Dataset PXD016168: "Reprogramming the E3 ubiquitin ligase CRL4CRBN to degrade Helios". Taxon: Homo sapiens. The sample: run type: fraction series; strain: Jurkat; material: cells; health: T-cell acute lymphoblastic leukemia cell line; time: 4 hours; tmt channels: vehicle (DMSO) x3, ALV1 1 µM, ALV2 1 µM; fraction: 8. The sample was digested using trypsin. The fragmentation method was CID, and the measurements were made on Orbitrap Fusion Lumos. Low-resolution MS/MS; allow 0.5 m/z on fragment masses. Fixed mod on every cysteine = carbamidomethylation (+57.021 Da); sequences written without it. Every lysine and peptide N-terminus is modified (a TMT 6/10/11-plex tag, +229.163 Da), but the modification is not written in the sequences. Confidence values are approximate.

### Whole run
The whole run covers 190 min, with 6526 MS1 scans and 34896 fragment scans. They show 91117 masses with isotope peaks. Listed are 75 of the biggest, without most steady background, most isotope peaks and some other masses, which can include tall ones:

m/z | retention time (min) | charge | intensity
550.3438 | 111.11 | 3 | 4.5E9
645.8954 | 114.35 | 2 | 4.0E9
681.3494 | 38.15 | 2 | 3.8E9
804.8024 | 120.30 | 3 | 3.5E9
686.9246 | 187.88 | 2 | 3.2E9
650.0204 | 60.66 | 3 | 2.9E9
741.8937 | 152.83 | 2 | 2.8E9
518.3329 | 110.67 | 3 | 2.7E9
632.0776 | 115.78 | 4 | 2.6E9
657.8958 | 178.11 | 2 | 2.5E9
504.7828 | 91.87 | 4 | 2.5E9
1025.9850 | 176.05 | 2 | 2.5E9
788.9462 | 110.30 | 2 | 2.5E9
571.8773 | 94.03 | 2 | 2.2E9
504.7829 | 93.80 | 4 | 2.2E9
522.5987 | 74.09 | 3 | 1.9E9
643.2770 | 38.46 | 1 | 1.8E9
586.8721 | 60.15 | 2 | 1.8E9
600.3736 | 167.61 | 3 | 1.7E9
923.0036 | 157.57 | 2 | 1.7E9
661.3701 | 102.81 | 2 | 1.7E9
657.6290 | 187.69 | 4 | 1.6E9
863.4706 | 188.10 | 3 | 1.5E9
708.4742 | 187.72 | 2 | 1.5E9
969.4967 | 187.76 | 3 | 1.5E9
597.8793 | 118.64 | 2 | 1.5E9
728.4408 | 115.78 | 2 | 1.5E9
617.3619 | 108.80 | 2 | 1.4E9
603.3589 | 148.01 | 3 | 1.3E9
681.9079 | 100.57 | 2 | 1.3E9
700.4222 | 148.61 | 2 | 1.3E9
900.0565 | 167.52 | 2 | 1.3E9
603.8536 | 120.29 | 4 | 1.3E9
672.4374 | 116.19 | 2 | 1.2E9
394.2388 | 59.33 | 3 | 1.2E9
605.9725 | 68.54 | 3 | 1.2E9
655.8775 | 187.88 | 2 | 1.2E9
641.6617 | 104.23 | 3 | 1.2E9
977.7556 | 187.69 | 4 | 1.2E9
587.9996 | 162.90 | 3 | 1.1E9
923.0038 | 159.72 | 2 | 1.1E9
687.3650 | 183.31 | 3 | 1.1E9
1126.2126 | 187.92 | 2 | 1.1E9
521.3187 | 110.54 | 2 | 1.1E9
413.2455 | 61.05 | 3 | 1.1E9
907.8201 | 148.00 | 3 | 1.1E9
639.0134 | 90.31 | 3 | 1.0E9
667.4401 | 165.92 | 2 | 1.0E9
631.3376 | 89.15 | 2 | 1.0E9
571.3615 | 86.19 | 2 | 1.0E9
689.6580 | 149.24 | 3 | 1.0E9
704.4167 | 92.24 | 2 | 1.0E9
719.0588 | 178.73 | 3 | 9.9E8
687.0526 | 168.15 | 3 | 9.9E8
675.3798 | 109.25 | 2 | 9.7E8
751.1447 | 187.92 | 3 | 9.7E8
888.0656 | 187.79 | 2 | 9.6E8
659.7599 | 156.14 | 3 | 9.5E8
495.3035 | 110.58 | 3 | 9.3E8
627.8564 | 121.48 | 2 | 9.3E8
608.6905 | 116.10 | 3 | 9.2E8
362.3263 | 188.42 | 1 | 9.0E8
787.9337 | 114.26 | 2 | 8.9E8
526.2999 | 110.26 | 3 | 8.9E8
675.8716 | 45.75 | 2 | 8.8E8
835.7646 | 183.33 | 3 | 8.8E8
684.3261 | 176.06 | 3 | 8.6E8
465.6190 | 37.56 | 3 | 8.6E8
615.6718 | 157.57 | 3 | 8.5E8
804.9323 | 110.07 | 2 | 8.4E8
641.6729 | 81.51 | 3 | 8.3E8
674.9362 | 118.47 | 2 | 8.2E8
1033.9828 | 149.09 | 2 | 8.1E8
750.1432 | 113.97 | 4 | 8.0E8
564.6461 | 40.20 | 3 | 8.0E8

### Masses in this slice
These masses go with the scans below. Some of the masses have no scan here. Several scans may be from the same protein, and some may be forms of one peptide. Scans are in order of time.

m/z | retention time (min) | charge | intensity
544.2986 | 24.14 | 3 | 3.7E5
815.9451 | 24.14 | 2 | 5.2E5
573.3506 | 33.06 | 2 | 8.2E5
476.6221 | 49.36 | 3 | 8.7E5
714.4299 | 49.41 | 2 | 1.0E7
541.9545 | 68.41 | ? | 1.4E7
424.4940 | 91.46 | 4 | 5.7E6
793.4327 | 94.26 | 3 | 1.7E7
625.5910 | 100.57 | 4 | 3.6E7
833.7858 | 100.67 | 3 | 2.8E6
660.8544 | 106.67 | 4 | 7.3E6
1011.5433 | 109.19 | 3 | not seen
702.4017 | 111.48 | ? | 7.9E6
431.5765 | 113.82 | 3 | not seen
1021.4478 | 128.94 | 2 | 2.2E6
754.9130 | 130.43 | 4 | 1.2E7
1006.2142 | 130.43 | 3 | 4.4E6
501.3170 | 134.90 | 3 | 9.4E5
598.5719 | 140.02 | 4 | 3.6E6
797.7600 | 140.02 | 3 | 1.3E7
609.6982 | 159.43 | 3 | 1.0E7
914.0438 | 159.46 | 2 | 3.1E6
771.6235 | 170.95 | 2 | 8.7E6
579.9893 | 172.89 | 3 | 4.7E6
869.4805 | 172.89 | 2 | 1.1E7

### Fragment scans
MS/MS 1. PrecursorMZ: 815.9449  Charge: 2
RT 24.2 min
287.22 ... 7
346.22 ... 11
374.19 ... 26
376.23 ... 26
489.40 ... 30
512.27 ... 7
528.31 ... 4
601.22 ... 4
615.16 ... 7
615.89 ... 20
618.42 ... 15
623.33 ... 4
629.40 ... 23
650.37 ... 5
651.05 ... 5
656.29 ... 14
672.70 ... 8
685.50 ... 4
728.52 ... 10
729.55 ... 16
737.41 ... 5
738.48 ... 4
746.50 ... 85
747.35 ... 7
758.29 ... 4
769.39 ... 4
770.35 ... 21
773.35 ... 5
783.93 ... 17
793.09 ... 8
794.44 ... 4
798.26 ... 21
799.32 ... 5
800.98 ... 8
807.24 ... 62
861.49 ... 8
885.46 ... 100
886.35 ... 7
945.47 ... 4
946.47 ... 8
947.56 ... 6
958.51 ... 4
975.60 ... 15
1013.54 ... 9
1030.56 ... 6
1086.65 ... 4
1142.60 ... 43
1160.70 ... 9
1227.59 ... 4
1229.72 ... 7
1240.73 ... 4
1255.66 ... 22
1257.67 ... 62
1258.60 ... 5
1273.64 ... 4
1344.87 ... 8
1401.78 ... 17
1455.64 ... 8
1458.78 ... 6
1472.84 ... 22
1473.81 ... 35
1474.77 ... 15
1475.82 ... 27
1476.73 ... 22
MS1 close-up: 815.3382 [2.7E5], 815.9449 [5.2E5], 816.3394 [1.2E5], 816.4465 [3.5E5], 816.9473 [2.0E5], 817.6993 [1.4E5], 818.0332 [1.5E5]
Peak labels: 376.23 -> y1 +K, 489.40 -> y2 +L, 618.42 -> y3 +E, 746.50 -> y4 +Q, 861.49 -> y5 +D, 975.60 -> y6 +N, 1160.70 -> y8 +GQ, 1257.67 -> y9 +P, 629.40 -> y9++, 287.22 -> b1 +G, 374.19 -> b2 +S, 528.31 -> b4 +PG, 656.29 -> b5 +Q, 770.35 -> b6 +N, 885.46 -> b7 +D, 1013.54 -> b8 +Q, 1142.60 -> b9 +E, 1255.66 -> b10 +L, 728.52 -> y4-H2O, 729.55 -> y4-NH3, 958.51 -> y6-NH3, 1086.65 -> y7-NH3, 1240.73 -> y9-NH3, 346.22 -> a2, 1227.59 -> a10, 807.24 -> p-H2O++, 747.35 -> y4 isotope, 886.35 -> b7 isotope, 1258.60 -> y9 isotope
ID: GSPGQNDQELK, probability 0.99

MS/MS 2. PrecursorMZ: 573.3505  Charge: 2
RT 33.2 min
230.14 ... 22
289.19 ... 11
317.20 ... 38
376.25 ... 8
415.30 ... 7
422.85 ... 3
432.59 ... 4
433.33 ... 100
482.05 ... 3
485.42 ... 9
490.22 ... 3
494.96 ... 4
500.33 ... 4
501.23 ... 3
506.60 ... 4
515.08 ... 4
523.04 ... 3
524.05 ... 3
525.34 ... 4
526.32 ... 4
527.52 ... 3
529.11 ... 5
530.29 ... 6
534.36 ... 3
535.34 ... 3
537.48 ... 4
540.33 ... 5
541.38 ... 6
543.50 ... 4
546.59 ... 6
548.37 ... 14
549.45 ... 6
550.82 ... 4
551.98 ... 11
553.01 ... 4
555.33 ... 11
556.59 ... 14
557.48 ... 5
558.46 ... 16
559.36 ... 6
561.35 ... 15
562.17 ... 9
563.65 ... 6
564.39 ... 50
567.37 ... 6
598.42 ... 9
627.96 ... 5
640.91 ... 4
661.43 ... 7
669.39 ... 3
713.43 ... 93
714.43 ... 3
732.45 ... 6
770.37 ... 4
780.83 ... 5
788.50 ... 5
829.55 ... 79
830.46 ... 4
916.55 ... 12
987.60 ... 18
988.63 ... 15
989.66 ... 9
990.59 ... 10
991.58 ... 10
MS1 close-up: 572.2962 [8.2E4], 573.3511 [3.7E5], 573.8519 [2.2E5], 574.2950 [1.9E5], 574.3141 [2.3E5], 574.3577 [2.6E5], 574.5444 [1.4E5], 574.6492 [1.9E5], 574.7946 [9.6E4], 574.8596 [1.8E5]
Peak labels: 376.25 -> y1 +K, 433.33 -> y2 +G, 548.37 -> y3 +D, 661.43 -> y4 +L, 732.45 -> y5 +A, 829.55 -> y6 +P, 317.20 -> b1 +S, 485.42 -> b3 +PA, 598.42 -> b4 +L, 713.43 -> b5 +D, 770.37 -> b6 +G, 530.29 -> y3-H2O, 289.19 -> a1, 564.39 -> p-H2O++, 549.45 -> y3 isotope, 830.46 -> y6 isotope
ID: SPALDGK, probability 0.99

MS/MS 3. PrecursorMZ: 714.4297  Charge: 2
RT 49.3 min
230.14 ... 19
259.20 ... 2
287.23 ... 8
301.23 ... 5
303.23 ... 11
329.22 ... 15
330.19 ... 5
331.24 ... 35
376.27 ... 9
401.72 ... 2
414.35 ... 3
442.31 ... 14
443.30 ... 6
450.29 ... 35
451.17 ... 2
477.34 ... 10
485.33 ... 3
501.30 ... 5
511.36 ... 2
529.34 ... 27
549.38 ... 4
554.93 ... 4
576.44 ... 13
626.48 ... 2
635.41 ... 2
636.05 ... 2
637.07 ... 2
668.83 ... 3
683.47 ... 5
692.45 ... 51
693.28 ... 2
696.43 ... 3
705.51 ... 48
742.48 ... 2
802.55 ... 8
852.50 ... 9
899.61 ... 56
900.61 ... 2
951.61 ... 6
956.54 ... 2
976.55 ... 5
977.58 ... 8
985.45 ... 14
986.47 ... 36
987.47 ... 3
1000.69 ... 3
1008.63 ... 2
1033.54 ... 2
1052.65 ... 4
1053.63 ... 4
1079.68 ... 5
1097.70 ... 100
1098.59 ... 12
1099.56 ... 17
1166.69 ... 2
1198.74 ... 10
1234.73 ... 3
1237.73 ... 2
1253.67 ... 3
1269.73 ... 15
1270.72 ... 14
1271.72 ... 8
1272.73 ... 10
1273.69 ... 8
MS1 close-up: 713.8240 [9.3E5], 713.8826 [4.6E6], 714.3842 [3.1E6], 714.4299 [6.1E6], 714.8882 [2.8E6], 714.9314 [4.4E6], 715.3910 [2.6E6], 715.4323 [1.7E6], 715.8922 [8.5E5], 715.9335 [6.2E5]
Peak labels: 376.27 -> y1 +K, 477.34 -> y2 +T, 576.44 -> y3 +V, 802.55 -> y5 +PE, 401.72 -> y5++, 899.61 -> y6 +P, 450.29 -> y6++, 1000.69 -> y7 +T, 1097.70 -> y8 +P, 549.38 -> y8++, 331.24 -> b1 +T, 529.34 -> b3 +PT, 626.48 -> b4 +P, 852.50 -> b6 +PE, 951.61 -> b7 +V, 1052.65 -> b8 +T, 1079.68 -> y8-H2O, 511.36 -> b3-H2O, 303.23 -> a1, 900.61 -> y6 isotope, 1098.59 -> y8 isotope
ID: TPTPPEVTK, probability 0.99

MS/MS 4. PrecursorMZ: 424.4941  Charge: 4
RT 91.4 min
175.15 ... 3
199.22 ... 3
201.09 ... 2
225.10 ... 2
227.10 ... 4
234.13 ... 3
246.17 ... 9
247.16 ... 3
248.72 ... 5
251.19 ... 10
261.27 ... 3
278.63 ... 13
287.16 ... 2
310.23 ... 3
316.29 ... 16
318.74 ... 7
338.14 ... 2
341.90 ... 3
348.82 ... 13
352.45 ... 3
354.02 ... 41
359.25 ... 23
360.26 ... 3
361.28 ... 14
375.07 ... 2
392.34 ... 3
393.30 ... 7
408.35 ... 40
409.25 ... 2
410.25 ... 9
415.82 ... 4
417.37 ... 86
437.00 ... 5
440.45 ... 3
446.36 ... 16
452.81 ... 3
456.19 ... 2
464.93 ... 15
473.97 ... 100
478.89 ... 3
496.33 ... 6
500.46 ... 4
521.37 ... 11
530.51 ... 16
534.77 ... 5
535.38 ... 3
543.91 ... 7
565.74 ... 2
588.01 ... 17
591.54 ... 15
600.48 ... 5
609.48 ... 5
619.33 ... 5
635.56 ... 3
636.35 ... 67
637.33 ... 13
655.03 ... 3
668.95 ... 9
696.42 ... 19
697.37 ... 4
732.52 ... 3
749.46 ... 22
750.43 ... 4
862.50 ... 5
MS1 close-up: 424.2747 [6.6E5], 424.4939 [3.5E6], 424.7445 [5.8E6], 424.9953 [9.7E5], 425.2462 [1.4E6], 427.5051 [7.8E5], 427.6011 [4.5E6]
Peak labels: 175.15 -> y1 +R, 246.17 -> y2 +A, 359.25 -> y3 +L, 496.33 -> y4 +H, 609.48 -> y5 +I, 696.42 -> y6 +S, 348.82 -> y6++, 417.37 -> y7++ +H, 278.63 -> y7+++, 473.97 -> y8++ +I, 316.29 -> y8+++, 530.51 -> y9++ +I, 354.02 -> y9+++, 588.01 -> y10++ +D, 393.30 -> b1 +Y, 521.37 -> b2 +Q, 636.35 -> b3 +D, 749.46 -> b4 +I, 862.50 -> b5 +I, 500.46 -> b6++ +H, 543.91 -> b7++ +S, 600.48 -> b8++ +I, 668.95 -> b9++ +H, 446.36 -> b9+++, 408.35 -> y7-H2O++, 464.93 -> y8-H2O++, 619.33 -> b3-NH3, 360.26 -> y3 isotope, 637.33 -> b3 isotope, 697.37 -> y6 isotope, 750.43 -> b4 isotope
ID: YQDIIHSIHLAR, probability 0.99

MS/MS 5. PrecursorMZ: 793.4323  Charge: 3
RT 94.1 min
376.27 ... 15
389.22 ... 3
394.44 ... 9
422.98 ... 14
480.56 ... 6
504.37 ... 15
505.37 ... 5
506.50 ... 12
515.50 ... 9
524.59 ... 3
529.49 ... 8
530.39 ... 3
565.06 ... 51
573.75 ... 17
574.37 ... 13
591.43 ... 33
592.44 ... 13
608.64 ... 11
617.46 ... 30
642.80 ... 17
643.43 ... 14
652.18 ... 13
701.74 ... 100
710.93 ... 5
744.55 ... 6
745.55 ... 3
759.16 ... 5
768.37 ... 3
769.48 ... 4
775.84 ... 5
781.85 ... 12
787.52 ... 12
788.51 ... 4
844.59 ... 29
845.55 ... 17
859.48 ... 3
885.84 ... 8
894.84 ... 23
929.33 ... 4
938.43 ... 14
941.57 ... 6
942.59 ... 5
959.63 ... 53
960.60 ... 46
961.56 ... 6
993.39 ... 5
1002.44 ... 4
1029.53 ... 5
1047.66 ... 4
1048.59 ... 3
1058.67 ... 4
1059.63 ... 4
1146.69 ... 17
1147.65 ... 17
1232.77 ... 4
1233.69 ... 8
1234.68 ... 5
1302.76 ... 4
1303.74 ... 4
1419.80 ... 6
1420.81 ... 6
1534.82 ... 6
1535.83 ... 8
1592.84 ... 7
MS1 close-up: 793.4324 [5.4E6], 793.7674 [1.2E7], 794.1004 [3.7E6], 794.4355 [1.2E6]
Peak labels: 376.27 -> y1 +K, 504.37 -> y2 +Q, 591.43 -> y3 +S, 787.52 -> y5 +PV, 394.44 -> y5++, 844.59 -> y6 +G, 422.98 -> y6++, 959.63 -> y7 +D, 1058.67 -> y8 +V, 1232.77 -> y10 +SS, 529.49 -> b3 +LSV, 744.55 -> b6 +SGA, 859.48 -> b7 +D, 1047.66 -> b9 +TS, 1146.69 -> b10 +V, 1233.69 -> b11 +S, 1419.80 -> b13 +SV, 1534.82 -> b14 +D, 894.84 -> b17++ +GPV, 938.43 -> b18++ +S, 769.48 -> y5-H2O, 941.57 -> y7-H2O, 1029.53 -> b9-H2O, 565.06 -> b10-H2O++, 1302.76 -> b12-H2O, 652.18 -> b12-H2O++, 701.74 -> b13-H2O++, 573.75 -> b10++ or y9++, 608.64 -> b11-H2O++ or y10-NH3++, 505.37 -> y2 isotope, 530.39 -> b3 isotope, 592.44 -> y3 isotope, 745.55 -> b6 isotope, 788.51 -> y5 isotope, 845.55 -> y6 isotope, 1048.59 -> b9 isotope, 1059.63 -> y8 isotope, 1234.68 -> b11 isotope, 1303.74 -> b12-H2O isotope
ID: LSVSGADTSVSSVDGPVSQK, probability 0.99

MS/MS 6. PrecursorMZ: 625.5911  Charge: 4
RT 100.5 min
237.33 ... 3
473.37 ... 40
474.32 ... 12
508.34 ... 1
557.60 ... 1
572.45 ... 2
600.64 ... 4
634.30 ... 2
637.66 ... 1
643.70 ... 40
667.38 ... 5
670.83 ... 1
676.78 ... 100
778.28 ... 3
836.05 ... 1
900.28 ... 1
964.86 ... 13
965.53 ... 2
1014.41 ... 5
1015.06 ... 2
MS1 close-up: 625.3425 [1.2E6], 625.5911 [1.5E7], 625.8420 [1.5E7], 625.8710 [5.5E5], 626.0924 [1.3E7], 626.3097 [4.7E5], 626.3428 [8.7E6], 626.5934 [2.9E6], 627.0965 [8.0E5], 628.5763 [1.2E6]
Peak labels: 473.37 -> y2 +PK, 237.33 -> y2++, 778.28 -> b11++, 600.64 -> b13+++ +DE, 964.86 -> b14++ +E, 643.70 -> b14+++, 1014.41 -> b15++ +V, 676.78 -> b15+++, 474.32 -> y2 isotope
ID: RPHNAIFVNFEDEEVPK, probability 0.90

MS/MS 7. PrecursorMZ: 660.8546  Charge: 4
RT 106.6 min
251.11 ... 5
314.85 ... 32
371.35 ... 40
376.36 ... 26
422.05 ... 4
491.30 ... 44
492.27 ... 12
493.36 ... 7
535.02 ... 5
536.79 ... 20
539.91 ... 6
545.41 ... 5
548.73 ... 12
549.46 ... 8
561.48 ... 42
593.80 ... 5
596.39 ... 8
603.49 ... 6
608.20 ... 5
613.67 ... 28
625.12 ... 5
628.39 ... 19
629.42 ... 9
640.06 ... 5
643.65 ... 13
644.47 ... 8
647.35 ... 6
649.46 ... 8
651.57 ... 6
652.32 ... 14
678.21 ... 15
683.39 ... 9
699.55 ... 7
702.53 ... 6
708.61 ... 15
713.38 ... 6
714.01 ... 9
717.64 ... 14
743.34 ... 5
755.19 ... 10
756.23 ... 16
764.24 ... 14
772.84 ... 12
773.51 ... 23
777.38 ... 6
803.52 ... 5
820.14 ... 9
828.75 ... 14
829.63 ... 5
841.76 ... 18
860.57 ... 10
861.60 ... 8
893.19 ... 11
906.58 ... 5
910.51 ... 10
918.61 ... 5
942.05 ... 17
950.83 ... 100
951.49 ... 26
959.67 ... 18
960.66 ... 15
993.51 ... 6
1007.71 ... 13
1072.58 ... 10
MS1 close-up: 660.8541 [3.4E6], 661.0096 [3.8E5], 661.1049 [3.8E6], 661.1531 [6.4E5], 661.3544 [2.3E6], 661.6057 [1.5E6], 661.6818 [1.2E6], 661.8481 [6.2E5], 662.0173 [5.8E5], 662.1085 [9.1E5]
Peak labels: 376.36 -> y1 +K, 491.30 -> y2 +D, 628.39 -> y3 +H, 314.85 -> y3++, 371.35 -> y4++ +I, 708.61 -> y10++, 772.84 -> y11++ +E, 841.76 -> y12++ +H, 561.48 -> y12+++, 603.49 -> b3 +ILF, 702.53 -> b4 +V, 803.52 -> b5 +T, 860.57 -> b6 +G, 959.67 -> b7 +V, 678.21 -> b10++ +HEE, 713.38 -> b11++ +A, 828.75 -> b13++ +TE, 893.19 -> b14++ +E, 950.83 -> b15++ +D, 717.64 -> b17+++ +IH, 699.55 -> y10-H2O++, 755.19 -> b12-H2O++, 613.67 -> b9++ or y14+++, 492.27 -> y2 isotope, 629.42 -> y3 isotope
ID: ILFVTGVHEEATEEDIHDK, probability 0.99

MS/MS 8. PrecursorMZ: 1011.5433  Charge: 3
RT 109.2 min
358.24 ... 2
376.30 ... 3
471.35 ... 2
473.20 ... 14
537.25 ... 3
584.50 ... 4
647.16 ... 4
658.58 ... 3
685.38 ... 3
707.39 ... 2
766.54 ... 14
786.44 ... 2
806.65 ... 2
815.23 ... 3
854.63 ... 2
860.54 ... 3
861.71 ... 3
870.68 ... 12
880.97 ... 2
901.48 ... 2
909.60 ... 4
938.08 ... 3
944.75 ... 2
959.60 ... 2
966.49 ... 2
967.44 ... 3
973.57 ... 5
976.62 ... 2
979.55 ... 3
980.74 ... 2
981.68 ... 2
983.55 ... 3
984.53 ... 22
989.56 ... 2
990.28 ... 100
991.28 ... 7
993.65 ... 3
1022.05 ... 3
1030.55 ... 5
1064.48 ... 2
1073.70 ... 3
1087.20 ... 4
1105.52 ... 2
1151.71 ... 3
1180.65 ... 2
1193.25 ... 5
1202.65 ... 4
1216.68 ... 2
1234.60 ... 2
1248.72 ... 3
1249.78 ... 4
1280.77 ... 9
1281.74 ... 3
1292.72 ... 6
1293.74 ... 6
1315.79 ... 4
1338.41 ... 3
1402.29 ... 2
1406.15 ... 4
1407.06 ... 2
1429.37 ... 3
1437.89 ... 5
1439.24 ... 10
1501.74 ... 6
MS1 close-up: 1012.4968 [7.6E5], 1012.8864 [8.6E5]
Peak labels: 376.30 -> y1 +K, 473.20 -> y2 +P, 1073.70 -> y5 +ENK, 1202.65 -> y6 +E, 1315.79 -> y7 +I, 658.58 -> y7++, 766.54 -> y9++ +SE, 938.08 -> y12++ +NND, 1087.20 -> y15++ +LGQ, 1151.71 -> y16++ +E, 1338.41 -> y19++ +LLM[+15.9949], 471.35 -> b2 +QL, 584.50 -> b3 +L, 860.54 -> b5 +M[+15.9949]E, 973.57 -> b6 +L, 1501.74 -> b11, 1280.77 -> b18++
ID: QLLM[+15.9949]ELGQNNDSEIEENKPK, probability 0.99

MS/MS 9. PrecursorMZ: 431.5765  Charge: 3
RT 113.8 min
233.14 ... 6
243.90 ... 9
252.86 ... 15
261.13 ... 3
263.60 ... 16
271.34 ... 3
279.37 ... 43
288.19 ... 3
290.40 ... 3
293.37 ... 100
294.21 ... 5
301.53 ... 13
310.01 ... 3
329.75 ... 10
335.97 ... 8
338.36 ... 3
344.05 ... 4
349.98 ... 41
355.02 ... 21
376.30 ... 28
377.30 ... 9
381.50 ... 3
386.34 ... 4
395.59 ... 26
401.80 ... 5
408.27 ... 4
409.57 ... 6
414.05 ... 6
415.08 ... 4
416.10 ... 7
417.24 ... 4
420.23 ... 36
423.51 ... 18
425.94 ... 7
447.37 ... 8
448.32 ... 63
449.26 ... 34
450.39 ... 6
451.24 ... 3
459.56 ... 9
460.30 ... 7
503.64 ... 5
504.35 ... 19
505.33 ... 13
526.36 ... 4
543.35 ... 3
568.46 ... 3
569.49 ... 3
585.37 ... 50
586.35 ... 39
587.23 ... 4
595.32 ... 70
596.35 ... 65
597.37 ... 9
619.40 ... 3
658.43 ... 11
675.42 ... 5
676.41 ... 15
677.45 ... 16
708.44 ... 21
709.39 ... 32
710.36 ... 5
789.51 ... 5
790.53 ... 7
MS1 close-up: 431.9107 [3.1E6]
Peak labels: 288.19 -> y2 +LR, 595.32 -> y4 +FC, 708.44 -> y5 +L, 355.02 -> y5++, 585.37 -> b3 +AFH, 293.37 -> b3++, 349.98 -> b4++ +L, 420.23 -> a2, 423.51 -> y6++ or b5++, 448.32 -> y3 or b2
ID: AFHLFCLR, probability 0.95

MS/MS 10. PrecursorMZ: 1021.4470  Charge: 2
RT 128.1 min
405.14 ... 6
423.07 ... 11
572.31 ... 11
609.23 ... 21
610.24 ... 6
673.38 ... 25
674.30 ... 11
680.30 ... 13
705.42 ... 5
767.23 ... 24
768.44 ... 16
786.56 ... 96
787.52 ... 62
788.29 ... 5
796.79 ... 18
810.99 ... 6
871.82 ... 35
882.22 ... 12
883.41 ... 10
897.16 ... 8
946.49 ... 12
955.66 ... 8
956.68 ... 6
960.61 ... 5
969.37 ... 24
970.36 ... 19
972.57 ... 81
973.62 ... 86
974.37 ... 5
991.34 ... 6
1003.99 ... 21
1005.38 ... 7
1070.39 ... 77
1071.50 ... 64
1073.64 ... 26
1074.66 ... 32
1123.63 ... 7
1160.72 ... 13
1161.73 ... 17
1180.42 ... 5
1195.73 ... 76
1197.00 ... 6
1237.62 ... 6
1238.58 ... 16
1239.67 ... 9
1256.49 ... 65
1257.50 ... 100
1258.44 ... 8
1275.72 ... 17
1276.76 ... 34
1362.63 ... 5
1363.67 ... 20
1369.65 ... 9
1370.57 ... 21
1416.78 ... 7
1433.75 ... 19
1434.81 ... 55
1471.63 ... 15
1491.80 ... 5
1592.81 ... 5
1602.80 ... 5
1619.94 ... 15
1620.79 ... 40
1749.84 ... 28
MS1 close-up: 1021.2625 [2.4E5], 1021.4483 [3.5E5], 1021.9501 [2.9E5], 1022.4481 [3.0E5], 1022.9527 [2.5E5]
Peak labels: 423.07 -> y3 +ECD, 609.23 -> y5 +GE, 680.30 -> y6 +A, 767.23 -> y7 +S, 882.22 -> y8 +D, 969.37 -> y9 +S, 1070.39 -> y10 +T, 1256.49 -> y11 +W, 1369.65 -> y12 +L, 572.31 -> b3 +DNL, 673.38 -> b4 +T, 786.56 -> b5 +L, 972.57 -> b6 +W, 1073.64 -> b7 +T, 1160.72 -> b8 +S, 1275.72 -> b9 +D, 1362.63 -> b10 +S, 1433.75 -> b11 +A, 1619.94 -> b13 +GE, 405.14 -> y3-H2O, 955.66 -> b6-NH3, 1416.78 -> b11-NH3, 1602.80 -> b13-NH3, 610.24 -> y5 isotope, 674.30 -> b4 isotope, 787.52 -> b5 isotope, 956.68 -> b6-NH3 isotope, 970.36 -> y9 isotope, 1071.50 -> y10 isotope
ID: DNLTLWTSDSAGEECD, probability 0.99

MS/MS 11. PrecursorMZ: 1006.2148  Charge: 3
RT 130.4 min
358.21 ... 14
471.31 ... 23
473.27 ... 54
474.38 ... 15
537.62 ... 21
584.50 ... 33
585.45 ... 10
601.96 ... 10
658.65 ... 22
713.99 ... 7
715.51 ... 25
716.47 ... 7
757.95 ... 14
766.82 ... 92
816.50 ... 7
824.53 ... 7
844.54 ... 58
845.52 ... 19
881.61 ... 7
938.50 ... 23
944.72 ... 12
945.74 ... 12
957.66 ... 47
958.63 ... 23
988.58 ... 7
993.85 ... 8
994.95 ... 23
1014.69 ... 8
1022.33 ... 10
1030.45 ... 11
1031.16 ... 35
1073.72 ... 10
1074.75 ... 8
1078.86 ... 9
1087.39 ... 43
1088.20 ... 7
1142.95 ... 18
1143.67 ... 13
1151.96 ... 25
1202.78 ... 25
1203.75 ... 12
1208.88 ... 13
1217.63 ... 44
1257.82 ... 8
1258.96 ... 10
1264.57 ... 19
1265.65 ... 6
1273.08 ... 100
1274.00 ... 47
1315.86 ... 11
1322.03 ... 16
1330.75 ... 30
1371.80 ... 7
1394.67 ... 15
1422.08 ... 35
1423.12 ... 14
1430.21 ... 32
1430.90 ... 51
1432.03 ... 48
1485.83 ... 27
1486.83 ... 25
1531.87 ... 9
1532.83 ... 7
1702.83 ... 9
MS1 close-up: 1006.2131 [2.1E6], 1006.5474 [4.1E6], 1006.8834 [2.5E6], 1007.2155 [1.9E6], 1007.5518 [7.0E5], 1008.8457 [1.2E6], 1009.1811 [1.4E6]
Against scan 8, the neutral mass is about 15.99 Da lighter. Recurring here: scan 8's y5, y6, y7, y7++, y9++, y12++, y15++ and y16++. Moved by the same mass, divided by the ion's charge: that scan's b5 to 844.54, b6 to 957.66, b11 to 1485.83, b18++ to 1273.08.
Peak labels: 473.27 -> y2 +PK, 944.72 -> y4 +NK, 1073.72 -> y5 +E, 537.62 -> y5++, 1202.78 -> y6 +E, 601.96 -> y6++, 1315.86 -> y7 +I, 658.65 -> y7++, 1531.87 -> y9 +SE, 766.82 -> y9++, 938.50 -> y12++ +NND, 1030.45 -> y14++ +GQ, 1087.39 -> y15++ +L, 1151.96 -> y16++ +E, 358.21 -> b1 +Q, 471.31 -> b2 +L, 584.50 -> b3 +L, 715.51 -> b4 +M, 844.54 -> b5 +E, 957.66 -> b6 +L, 1014.69 -> b7 +G, 1485.83 -> b11, 1273.08 -> b18++, 713.99 -> y8-H2O++, 816.50 -> a5, 474.38 -> y2 isotope, 585.45 -> b3 isotope, 716.47 -> b4 isotope, 845.52 -> b5 isotope, 958.63 -> b6 isotope, 1074.75 -> y5 isotope, 1203.75 -> y6 isotope, 1486.83 -> b11 isotope, 1532.83 -> y9 isotope
ID: QLLMELGQNNDSEIEENKPK, probability 0.99

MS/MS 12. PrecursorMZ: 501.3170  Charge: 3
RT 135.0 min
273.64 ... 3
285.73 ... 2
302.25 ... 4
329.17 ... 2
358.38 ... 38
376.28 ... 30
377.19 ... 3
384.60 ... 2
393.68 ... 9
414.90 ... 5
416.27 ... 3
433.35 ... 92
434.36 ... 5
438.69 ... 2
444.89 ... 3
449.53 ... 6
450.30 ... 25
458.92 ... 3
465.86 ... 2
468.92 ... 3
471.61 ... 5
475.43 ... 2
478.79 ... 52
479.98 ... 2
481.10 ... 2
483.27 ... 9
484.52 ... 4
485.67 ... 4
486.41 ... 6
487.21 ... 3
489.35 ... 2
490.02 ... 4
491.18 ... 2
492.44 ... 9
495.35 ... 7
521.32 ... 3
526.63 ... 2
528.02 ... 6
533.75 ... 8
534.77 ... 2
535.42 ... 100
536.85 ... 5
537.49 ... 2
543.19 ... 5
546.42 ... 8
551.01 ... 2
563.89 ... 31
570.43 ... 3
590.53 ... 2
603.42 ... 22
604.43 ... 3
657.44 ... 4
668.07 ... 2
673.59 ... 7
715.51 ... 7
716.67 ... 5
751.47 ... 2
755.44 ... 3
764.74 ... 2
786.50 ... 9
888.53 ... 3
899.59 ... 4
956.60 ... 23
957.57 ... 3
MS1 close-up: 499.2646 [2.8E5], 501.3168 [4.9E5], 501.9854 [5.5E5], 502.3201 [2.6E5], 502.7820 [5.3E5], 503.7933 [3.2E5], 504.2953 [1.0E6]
Peak labels: 376.28 -> y1 +K, 433.35 -> y2 +G, 546.42 -> y3 +L, 603.42 -> y4 +G, 786.50 -> b5, 393.68 -> b5++, 899.59 -> b6 +L, 450.30 -> b6++, 956.60 -> b7 +G, 478.79 -> b7++, 535.42 -> b8++ +L, 563.89 -> b9++ +G, 358.38 -> y1-H2O, 416.27 -> y2-NH3, 377.19 -> y1 isotope, 434.36 -> y2 isotope, 604.43 -> y4 isotope, 957.57 -> b7 isotope
ID: VENTLLGLGK, probability 0.99

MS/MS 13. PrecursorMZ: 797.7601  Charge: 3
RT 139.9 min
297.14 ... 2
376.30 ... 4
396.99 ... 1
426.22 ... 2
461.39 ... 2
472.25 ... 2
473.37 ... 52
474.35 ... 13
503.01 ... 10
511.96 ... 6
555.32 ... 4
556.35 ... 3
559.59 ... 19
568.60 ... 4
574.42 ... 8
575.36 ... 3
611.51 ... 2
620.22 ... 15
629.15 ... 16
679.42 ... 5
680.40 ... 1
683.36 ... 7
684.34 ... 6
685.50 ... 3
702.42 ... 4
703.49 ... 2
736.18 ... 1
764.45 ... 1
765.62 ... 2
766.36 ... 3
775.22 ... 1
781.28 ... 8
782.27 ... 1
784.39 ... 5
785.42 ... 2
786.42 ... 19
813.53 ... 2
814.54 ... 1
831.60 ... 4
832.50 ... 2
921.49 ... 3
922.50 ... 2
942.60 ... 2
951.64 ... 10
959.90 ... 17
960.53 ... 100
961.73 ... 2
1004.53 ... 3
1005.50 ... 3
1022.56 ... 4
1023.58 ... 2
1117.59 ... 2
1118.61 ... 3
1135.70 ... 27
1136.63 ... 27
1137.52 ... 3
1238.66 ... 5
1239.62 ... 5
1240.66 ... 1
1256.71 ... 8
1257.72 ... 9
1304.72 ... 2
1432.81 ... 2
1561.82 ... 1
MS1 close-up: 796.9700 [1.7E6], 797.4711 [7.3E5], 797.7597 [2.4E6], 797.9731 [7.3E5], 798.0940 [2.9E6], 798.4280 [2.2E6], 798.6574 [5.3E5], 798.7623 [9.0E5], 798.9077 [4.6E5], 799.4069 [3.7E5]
Peak labels: 376.30 -> y1 +K, 473.37 -> y2 +P, 574.42 -> y3 +T, 702.42 -> y4 +Q, 831.60 -> y5 +E, 960.53 -> y6 +E, 1256.71 -> y9 +PAQ, 629.15 -> y9++, 679.42 -> b4, 921.49 -> b6 +LE, 1022.56 -> b7 +T, 1135.70 -> b8 +L, 568.60 -> b8++, 781.28 -> b12++, 959.90 -> b15++ +EQT, 813.53 -> y5-H2O, 942.60 -> y6-H2O, 1238.66 -> y9-H2O, 1004.53 -> b7-H2O, 1117.59 -> b8-H2O, 559.59 -> b8-H2O++, 620.22 -> y9-H2O++ or y9-NH3++, 474.35 -> y2 isotope, 575.36 -> y3 isotope, 680.40 -> b4 isotope, 703.49 -> y4 isotope, 814.54 -> y5-H2O isotope, 832.50 -> y5 isotope, 1005.50 -> b7-H2O isotope, 1023.58 -> b7 isotope, 1239.62 -> y9-H2O isotope
ID: AACFLETLPAQEEQTPK, probability 0.99

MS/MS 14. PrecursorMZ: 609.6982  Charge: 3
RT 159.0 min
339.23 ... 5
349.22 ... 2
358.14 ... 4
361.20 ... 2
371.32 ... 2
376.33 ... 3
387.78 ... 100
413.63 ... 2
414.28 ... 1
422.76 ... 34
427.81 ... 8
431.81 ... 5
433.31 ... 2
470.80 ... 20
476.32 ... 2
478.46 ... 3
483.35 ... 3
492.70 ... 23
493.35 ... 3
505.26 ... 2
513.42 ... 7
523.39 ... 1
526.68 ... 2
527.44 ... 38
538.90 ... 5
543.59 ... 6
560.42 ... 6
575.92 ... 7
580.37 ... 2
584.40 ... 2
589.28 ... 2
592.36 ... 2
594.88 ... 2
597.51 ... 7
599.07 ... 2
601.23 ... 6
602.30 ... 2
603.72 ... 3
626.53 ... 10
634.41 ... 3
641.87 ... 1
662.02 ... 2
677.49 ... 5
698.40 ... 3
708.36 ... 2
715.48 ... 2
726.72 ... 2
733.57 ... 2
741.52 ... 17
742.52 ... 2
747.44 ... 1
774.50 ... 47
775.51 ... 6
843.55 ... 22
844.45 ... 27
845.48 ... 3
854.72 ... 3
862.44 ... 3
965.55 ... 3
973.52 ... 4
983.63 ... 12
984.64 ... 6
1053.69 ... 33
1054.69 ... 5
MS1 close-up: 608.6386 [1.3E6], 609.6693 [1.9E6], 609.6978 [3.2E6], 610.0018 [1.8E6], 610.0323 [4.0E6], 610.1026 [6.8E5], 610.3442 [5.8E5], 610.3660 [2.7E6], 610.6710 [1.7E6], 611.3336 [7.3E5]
Peak labels: 376.33 -> y1 +K, 580.37 -> y3 +GF, 677.49 -> y4 +P, 339.23 -> y4++, 774.50 -> y5 +P, 387.78 -> y5++, 492.70 -> y7++ +PL, 843.55 -> b6, 470.80 -> b7++ +P, 1053.69 -> b8 +L, 527.44 -> b8++, 575.92 -> b9++ +P, 775.51 -> y5 isotope, 1054.69 -> b8 isotope
ID: DLGSLQPLPPGFK, probability 0.99

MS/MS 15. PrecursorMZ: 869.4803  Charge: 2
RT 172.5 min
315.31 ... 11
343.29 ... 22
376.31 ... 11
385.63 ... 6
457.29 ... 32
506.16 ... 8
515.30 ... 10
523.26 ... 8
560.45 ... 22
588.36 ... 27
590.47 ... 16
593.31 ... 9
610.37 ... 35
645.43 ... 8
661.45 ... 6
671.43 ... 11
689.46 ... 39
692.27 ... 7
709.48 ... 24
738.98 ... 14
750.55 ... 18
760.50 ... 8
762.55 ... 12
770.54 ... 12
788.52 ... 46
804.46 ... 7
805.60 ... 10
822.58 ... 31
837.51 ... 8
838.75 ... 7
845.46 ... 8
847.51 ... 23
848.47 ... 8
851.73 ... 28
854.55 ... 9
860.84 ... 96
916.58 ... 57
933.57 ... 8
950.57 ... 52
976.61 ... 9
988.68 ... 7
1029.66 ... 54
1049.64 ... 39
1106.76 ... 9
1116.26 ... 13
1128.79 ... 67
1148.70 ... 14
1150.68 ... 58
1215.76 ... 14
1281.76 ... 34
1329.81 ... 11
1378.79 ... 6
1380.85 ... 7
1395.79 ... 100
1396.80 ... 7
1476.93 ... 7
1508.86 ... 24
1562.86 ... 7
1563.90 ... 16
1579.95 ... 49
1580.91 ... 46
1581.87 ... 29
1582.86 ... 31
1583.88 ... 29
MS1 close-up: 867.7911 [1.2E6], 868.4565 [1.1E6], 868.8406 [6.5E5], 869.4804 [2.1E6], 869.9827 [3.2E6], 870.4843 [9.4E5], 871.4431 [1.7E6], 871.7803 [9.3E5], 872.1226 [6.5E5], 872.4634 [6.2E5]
Peak labels: 523.26 -> y4, 610.37 -> y5 +S, 709.48 -> y6 +V, 822.58 -> y7 +L, 950.57 -> y8 +Q, 1049.64 -> y9 +V, 1150.68 -> y10 +T, 1281.76 -> y11 +M, 1395.79 -> y12 +N, 343.29 -> b1 +L, 457.29 -> b2 +N, 588.36 -> b3 +M, 689.46 -> b4 +T, 788.52 -> b5 +V, 916.58 -> b6 +Q, 1029.66 -> b7 +L, 1128.79 -> b8 +V, 1215.76 -> b9 +S, 1329.81 -> b10 +N, 1476.93 -> b11 +F, 1563.90 -> b12 +S, 593.31 -> y5-NH3, 692.27 -> y6-NH3, 804.46 -> y7-H2O, 933.57 -> y8-NH3, 1378.79 -> y12-NH3, 671.43 -> b4-H2O, 770.54 -> b5-H2O, 315.31 -> a1, 560.45 -> a3, 661.45 -> a4, 760.50 -> a5, 860.84 -> p-H2O++, 1396.80 -> y12 isotope
ID: LNMTVQLVSNFSR, probability 0.99

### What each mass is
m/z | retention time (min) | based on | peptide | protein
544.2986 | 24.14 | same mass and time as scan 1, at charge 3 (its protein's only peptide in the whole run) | GSPGQNDQELK | TRIT1 (rests on one peptide)
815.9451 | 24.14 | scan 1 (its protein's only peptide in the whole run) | GSPGQNDQELK | TRIT1 (rests on one peptide)
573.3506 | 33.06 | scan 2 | SPALDGK | PPIP5K2 (or a close relative)
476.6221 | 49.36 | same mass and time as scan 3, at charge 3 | TPTPPEVTK | SKA3
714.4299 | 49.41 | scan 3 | TPTPPEVTK | SKA3
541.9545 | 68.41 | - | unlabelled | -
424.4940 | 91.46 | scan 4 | YQDIIHSIHLAR | BAZ1B
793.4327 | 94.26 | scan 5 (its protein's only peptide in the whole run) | LSVSGADTSVSSVDGPVSQK | SENP5 (rests on one peptide)
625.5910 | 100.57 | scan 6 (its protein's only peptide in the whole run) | RPHNAIFVNFEDEEVPK | GTF3C5 (rests on one peptide)
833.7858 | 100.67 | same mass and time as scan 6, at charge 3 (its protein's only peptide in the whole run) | RPHNAIFVNFEDEEVPK | GTF3C5 (rests on one peptide)
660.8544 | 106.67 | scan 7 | ILFVTGVHEEATEEDIHDK | RBM8A
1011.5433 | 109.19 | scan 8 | QLLM[+15.9949]ELGQNNDSEIEENKPK | PPIP5K2
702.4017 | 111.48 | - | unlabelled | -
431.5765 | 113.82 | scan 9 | AFHLFCLR | BAZ1B
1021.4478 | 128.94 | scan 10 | DNLTLWTSDSAGEECD | YWHAQ
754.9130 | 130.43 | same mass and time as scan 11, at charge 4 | QLLMELGQNNDSEIEENKPK | PPIP5K2
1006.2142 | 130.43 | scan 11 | QLLMELGQNNDSEIEENKPK | PPIP5K2
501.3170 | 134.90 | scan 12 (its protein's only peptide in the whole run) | VENTLLGLGK | ASXL2 (rests on one peptide)
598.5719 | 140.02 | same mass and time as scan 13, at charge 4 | AACFLETLPAQEEQTPK | CHAF1A
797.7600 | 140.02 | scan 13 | AACFLETLPAQEEQTPK | CHAF1A
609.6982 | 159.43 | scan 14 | DLGSLQPLPPGFK | THEMIS (or a close relative)
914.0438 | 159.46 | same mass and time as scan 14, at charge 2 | DLGSLQPLPPGFK | THEMIS (or a close relative)
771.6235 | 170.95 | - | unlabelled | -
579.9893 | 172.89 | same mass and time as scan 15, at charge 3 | LNMTVQLVSNFSR | THEMIS (or a close relative)
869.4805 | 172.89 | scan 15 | LNMTVQLVSNFSR | THEMIS (or a close relative)

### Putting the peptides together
- Scans 2, 8 and 11: 2 peptides of Inositol hexakisphosphate and diphosphoinositol-pentakisphosphate kinase 2 (PPIP5K2, O43314). These scans cover residues 264-270 and 439-458 of its 1243 residues. 1 of the peptides could also come from a close relative.
- Scans 4 and 9: 2 peptides of Tyrosine-protein kinase BAZ1B (BAZ1B, Q9UIG0). These scans cover residues 1025-1036 and 1208-1215 of its 1483 residues.
- Scans 14 and 15: 2 peptides of Isoform 4 of Protein THEMIS (THEMIS, Q8N1K5-4). These scans cover residues 509-521 and 593-605 of its 680 residues. Each could also come from a close relative.